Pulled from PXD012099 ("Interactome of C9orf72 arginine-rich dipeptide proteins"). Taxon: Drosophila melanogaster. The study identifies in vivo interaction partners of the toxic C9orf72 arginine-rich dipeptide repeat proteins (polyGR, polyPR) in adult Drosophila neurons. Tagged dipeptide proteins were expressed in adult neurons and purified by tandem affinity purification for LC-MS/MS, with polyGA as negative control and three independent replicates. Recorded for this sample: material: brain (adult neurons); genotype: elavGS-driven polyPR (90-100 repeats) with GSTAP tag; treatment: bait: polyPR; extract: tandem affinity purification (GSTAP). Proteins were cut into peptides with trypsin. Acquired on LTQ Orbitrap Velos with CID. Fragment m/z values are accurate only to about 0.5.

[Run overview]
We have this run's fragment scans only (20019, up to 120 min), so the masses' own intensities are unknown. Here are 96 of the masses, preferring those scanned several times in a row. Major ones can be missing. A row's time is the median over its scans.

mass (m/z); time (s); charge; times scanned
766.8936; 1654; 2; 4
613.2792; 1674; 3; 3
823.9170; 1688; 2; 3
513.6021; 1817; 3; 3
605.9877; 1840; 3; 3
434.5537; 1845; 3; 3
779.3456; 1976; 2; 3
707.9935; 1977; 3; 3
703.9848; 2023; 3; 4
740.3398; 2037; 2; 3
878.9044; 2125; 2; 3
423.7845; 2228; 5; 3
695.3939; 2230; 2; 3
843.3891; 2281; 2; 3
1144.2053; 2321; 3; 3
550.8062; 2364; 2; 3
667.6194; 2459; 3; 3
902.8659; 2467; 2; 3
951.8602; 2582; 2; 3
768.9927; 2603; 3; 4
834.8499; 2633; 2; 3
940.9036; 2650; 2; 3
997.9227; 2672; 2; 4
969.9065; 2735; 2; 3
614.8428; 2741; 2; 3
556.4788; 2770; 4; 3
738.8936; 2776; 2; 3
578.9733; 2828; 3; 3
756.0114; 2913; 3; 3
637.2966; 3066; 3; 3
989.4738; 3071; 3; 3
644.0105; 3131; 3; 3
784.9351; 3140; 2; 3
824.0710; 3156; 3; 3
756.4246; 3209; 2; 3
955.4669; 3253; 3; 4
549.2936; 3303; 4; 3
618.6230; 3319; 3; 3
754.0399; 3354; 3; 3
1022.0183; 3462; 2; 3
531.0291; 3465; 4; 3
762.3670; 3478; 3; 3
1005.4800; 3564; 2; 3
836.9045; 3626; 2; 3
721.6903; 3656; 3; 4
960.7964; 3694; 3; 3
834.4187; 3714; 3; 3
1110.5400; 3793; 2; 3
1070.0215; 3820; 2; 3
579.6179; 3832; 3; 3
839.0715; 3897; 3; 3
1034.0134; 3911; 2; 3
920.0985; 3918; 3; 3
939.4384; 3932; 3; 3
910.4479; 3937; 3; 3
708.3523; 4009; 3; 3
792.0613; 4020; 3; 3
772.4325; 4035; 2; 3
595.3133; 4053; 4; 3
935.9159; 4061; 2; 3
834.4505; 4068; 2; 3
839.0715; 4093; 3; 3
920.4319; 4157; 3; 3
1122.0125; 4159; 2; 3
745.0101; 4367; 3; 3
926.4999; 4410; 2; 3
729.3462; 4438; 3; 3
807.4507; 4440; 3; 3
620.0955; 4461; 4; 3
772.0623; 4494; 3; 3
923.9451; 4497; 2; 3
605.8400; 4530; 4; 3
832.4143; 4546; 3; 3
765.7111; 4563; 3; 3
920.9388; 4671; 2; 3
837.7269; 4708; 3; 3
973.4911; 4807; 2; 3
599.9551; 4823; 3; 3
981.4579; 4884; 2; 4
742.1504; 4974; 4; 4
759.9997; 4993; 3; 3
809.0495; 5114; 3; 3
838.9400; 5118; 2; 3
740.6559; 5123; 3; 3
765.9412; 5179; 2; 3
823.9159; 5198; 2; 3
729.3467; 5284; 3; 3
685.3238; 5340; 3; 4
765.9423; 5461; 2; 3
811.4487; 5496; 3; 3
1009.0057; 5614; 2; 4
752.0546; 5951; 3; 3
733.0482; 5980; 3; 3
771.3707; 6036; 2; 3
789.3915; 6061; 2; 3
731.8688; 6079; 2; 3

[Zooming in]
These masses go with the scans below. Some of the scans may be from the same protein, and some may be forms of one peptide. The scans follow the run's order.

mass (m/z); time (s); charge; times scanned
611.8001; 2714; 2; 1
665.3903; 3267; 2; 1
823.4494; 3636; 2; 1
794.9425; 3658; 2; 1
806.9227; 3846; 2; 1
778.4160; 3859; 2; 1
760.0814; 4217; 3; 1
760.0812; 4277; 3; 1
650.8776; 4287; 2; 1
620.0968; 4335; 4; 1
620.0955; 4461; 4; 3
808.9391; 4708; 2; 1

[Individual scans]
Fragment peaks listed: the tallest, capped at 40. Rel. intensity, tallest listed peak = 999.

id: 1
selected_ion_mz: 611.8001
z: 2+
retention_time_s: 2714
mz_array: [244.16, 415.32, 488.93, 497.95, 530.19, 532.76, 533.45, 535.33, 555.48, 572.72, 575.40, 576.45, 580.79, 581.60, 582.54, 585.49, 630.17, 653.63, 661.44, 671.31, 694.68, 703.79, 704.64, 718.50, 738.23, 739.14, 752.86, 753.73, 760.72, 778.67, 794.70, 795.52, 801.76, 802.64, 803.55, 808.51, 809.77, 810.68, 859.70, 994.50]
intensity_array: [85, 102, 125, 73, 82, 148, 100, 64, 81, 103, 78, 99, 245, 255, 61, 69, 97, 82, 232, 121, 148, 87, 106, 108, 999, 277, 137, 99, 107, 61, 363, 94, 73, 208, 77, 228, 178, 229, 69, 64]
Likeliest peptide: LDE(cam)FGEQLSK
ID confidence: 0.35
Also possible: none in contention
Ion assignments: 415.32 b3, 497.95 y8++, 555.48 y9++, 661.44 y6, 808.51 y7, 994.50 y8

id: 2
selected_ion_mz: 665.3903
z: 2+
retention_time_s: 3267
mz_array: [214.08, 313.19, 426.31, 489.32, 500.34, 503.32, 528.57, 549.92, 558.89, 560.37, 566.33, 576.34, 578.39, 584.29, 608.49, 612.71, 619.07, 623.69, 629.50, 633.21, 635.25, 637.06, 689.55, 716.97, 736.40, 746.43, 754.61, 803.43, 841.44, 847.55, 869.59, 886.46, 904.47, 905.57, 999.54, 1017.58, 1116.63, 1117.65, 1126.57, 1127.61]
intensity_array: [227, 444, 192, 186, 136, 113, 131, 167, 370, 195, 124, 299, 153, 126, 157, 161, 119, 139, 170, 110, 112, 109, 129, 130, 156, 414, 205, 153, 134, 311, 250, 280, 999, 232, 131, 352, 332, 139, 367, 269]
Likeliest peptide: (cam)-GVVIGTGLSTAIGK
ID confidence: 0.70
Also possible: none in contention
Ion assignments: 214.08 b2, 313.19 b3, 426.31 b4, 489.32 y5, 500.34 y11-H2O++, 558.89 y12++, 566.33 b6-H2O, 576.34 y6, 584.29 b6, 608.49 y13++, 689.55 y7, 736.40 b8-H2O, 746.43 y8, 841.44 b9, 847.55 y9, 886.46 y10-H2O, 904.47 y10, 905.57 y10 iso1, 999.54 y11-H2O, 1017.58 y11, 1116.63 y12, 1117.65 y12 iso1, 1126.57 b12, 1127.61 b12 iso1

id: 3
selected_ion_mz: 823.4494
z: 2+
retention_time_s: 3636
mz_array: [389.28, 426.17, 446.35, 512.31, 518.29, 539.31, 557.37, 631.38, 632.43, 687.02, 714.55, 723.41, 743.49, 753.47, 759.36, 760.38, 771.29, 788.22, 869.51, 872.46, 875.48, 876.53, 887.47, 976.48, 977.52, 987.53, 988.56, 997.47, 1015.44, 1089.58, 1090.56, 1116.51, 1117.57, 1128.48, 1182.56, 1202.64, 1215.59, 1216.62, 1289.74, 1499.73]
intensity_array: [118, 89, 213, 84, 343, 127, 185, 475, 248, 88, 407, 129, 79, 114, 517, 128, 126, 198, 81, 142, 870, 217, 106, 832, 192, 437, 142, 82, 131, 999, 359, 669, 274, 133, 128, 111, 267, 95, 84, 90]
Likeliest peptide: IDQSILTGE(cam)SVSVIK
ID confidence: 0.70
Also possible: none in contention
Ion assignments: 426.17 b4-H2O, 446.35 y4, 539.31 b5-H2O, 557.37 b5, 632.43 y6, 743.49 a7, 753.47 b7-H2O, 771.29 b7, 875.48 y8, 876.53 y8 iso1, 976.48 y9, 977.52 y9 iso1, 997.47 b9-NH3, 1089.58 y10, 1090.56 y10 iso1, 1182.56 b11-H2O, 1202.64 y11, 1289.74 y12, 1499.73 b14

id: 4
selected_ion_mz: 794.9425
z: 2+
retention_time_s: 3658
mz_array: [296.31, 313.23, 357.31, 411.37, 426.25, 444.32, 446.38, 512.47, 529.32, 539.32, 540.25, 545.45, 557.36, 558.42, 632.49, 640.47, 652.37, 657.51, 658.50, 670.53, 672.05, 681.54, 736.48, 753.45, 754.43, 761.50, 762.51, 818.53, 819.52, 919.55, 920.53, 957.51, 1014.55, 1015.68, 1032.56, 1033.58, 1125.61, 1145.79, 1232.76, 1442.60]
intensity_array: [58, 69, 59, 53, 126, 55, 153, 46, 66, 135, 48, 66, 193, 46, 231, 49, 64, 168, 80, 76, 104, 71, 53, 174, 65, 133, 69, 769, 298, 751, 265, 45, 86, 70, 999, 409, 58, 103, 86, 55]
Likeliest peptide: IDQSILTGESVSVIK
ID confidence: 0.99
Also possible: none in contention
Ion assignments: 357.31 b3, 426.25 b4-H2O, 444.32 b4, 446.38 y4, 529.32 a5, 539.32 b5-H2O, 545.45 y5, 557.36 b5, 558.42 b5 iso1, 632.49 y6, 652.37 b6-H2O, 670.53 b6, 672.05 y13-H2O++, 753.45 b7-H2O, 761.50 y7, 762.51 y7 iso1, 818.53 y8, 819.52 y8 iso1, 919.55 y9, 920.53 y9 iso1, 957.51 b9, 1014.55 y10-H2O, 1032.56 y10, 1033.58 y10 iso1, 1125.61 b11-H2O, 1145.79 y11, 1232.76 y12

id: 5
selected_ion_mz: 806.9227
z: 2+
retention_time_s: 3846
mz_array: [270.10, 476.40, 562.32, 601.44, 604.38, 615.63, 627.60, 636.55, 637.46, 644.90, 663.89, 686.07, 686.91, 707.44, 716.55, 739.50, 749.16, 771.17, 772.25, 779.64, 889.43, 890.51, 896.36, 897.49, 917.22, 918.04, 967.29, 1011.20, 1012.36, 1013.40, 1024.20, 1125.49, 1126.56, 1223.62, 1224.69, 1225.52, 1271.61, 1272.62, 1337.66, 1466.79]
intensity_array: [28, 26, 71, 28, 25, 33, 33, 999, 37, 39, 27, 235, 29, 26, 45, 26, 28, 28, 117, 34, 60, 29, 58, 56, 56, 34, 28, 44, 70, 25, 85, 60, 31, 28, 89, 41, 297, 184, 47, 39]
Likeliest peptide: EIVPGDLVEVSVGD(cam)K
ID confidence: 0.20
Also possible: EIVPGDLVE(cam)VSVGDK, 0.15
The doubt is over which residue is modified.
Ion assignments (best match): 562.32 y5, 636.55 y12++, 686.07 y13++, 772.25 y7-H2O, 889.43 y8, 890.51 y8 iso1, 1271.61 y12, 1272.62 y12 iso1

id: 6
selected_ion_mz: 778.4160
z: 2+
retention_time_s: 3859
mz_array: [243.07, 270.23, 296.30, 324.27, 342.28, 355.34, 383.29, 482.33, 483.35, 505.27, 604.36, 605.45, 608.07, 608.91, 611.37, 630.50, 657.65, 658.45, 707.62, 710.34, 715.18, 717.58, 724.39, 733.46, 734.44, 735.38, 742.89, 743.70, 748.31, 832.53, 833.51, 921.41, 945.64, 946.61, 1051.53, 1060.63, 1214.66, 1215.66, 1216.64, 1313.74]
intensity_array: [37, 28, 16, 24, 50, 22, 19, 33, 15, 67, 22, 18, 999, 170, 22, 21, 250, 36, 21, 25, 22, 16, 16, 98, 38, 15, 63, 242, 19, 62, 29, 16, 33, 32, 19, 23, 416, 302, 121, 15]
Likeliest peptide: EIVPGDLVEVSVGDK
ID confidence: 0.99
Also possible: none in contention
Ion assignments: 243.07 b2, 324.27 b3-H2O, 342.28 b3, 505.27 y5, 604.36 y6, 608.07 y12++, 611.37 b6, 657.65 y13++, 724.39 b7, 733.46 y7, 734.44 y7 iso1, 832.53 y8, 833.51 y8 iso1, 945.64 y9, 1060.63 y10, 1214.66 y12, 1215.66 y12 iso1

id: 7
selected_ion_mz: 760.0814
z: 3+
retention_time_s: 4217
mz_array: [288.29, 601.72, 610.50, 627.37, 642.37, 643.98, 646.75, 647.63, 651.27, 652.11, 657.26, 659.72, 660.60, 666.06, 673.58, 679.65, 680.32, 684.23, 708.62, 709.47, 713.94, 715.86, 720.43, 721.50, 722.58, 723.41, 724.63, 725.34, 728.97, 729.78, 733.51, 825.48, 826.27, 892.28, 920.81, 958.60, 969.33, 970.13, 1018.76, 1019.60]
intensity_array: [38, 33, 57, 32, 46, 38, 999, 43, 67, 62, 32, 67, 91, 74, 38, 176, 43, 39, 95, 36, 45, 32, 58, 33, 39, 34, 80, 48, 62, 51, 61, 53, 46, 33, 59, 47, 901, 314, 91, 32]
Likeliest peptide: EIVPGD(cam)LVEVSVGDKIPADIR
ID confidence: 0.10
Also possible: EIVPGDLVEVSVGDKIPAD(cam)IR, 0.10; EIVPGDLVE(cam)VSVGDKIPADIR, 0.10; EIVPGDLVEVSVGD(cam)KIPADIR, 0.10
The doubt is over which residue is modified.
Ion assignments (best match): 288.29 y2, 646.75 y18+++, 679.65 y19+++, 724.63 b14-H2O++, 892.28 y16++, 969.33 y18++, 1018.76 y19++

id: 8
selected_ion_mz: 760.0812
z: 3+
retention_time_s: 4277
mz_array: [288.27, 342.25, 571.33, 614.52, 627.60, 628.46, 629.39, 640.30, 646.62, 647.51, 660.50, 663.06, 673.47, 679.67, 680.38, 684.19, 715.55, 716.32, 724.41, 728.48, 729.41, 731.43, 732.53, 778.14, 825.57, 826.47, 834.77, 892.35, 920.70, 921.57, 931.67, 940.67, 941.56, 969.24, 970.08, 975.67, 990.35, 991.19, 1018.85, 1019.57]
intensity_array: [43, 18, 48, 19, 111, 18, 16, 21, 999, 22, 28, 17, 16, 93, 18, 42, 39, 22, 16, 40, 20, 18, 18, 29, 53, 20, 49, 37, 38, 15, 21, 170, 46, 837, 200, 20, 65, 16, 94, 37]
Likeliest peptide: EIVPGDLVEVSVGD(cam)KIPADIR
ID confidence: 0.40
Also possible: EIVPGDLVE(cam)VSVGDKIPADIR, 0.15; EIVPGDLVEVSVGDK(cam)IPADIR, 0.10; EIVPGDLVEVSVGDKIPAD(cam)IR, 0.05
The doubt is over which residue is modified.
Ion assignments (best match): 288.27 y2, 571.33 y5, 646.62 y18+++, 679.67 y19+++, 728.48 y13++, 778.14 y14++, 825.57 y15-H2O++, 834.77 y15++, 920.70 y17++, 969.24 y18++, 1018.85 y19++

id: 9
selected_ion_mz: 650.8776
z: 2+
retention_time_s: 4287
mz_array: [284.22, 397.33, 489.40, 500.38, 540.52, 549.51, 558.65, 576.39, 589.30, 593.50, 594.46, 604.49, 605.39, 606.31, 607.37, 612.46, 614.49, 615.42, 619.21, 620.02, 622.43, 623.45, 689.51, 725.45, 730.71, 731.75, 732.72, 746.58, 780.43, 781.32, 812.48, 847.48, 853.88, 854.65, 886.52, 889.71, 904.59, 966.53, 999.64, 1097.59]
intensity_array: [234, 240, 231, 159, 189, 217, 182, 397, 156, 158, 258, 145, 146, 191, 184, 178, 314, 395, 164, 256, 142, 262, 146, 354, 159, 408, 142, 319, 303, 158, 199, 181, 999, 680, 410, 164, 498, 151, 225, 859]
Likeliest peptide: (fo)-GVVIGTGLSTAIGK
ID confidence: 0.85
Also possible: none in contention
Ion assignments: 284.22 b3, 397.33 b4, 489.40 y5, 500.38 y11-H2O++, 576.39 y6, 594.46 b7-H2O, 612.46 b7, 689.51 y7, 725.45 b8, 746.58 y8, 812.48 b9, 847.48 y9, 904.59 y10, 966.53 b11-H2O, 999.64 y11-H2O, 1097.59 b12

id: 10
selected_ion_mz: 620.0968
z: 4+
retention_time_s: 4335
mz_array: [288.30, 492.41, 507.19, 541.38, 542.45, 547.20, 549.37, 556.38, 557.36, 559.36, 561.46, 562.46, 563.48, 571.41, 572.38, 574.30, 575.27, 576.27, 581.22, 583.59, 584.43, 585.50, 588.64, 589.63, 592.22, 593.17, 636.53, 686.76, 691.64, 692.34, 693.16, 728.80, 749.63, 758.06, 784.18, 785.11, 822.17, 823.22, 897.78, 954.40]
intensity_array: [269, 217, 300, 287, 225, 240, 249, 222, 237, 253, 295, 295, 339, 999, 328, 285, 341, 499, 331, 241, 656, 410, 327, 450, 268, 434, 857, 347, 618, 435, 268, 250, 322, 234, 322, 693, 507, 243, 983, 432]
Likeliest peptide: unidentified

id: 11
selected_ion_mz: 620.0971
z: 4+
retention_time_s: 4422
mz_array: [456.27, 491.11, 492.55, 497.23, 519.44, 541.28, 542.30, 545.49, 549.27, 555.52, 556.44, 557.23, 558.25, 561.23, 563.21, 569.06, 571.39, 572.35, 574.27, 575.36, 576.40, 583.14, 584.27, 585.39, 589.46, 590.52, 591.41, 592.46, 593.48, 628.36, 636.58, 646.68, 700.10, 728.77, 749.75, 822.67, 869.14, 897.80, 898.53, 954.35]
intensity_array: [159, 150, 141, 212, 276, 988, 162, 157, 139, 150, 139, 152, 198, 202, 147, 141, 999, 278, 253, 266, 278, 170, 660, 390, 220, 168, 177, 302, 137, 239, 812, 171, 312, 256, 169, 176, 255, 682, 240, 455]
Likeliest peptide: unassigned

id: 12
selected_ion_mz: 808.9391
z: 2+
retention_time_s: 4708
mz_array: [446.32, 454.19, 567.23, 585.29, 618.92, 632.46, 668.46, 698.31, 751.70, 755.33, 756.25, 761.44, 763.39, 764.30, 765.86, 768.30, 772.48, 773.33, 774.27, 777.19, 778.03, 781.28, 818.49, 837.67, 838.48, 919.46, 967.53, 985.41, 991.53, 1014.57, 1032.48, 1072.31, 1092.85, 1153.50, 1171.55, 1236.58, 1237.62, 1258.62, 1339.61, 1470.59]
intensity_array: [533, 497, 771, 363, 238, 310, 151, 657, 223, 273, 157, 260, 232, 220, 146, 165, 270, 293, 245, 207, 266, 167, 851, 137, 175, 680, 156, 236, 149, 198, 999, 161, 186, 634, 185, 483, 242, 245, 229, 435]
Relative to scan 4, this peptide measures about 27.99 Da heavier. Shared peaks include that scan's y4, y6, y7, y8, y9 and y10. Moved by the same mass: scan 4's b5 to 585.29, b6 to 698.31, b9 to 985.41.
Likeliest peptide: (fo)-IDQSILTGESVSVIK
ID confidence: 0.90
Also possible: none in contention
Ion assignments: 446.32 y4, 454.19 b4-H2O, 567.23 b5-H2O, 585.29 b5, 632.46 y6, 698.31 b6, 761.44 y7, 818.49 y8, 838.48 b8-H2O, 919.46 y9, 967.53 b9-H2O, 985.41 b9, 1014.57 y10-H2O, 1032.48 y10, 1153.50 b11-H2O, 1171.55 b11, 1258.62 b12, 1339.61 b13-H2O

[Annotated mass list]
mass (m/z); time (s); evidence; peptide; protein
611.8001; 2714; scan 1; LDE(cam)FGEQLSK (only a guess); SERCA, if the peptide is right
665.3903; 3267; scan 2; (cam)-GVVIGTGLSTAIGK (uncertain); SERCA, if the peptide is right
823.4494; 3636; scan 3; IDQSILTGE(cam)SVSVIK (uncertain); SERCA, if the peptide is right
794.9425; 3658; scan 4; IDQSILTGESVSVIK; SERCA
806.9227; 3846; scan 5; EIVPGDLVEVSVGD(cam)K (only a guess); SERCA, if the peptide is right
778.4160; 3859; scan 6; EIVPGDLVEVSVGDK; SERCA
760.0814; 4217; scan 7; EIVPGD(cam)LVEVSVGDKIPADIR (only a guess); SERCA, if the peptide is right
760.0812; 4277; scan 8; EIVPGDLVEVSVGD(cam)KIPADIR (only a guess); SERCA, if the peptide is right
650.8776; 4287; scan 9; (fo)-GVVIGTGLSTAIGK; SERCA
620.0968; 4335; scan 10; unassigned; -
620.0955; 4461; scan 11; unassigned; -
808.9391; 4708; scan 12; (fo)-IDQSILTGESVSVIK; SERCA

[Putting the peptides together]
- Scans 4, 6, 9 and 12: 3 peptides of Calcium-transporting ATPase sarcoplasmic/endoplasmic reticulum type (SERCA, P22700). These scans cover residues 144-158, 175-189 and 221-234 of its 1020 residues. Scans 1, 2, 3, 5, 7 and 8 may belong here too.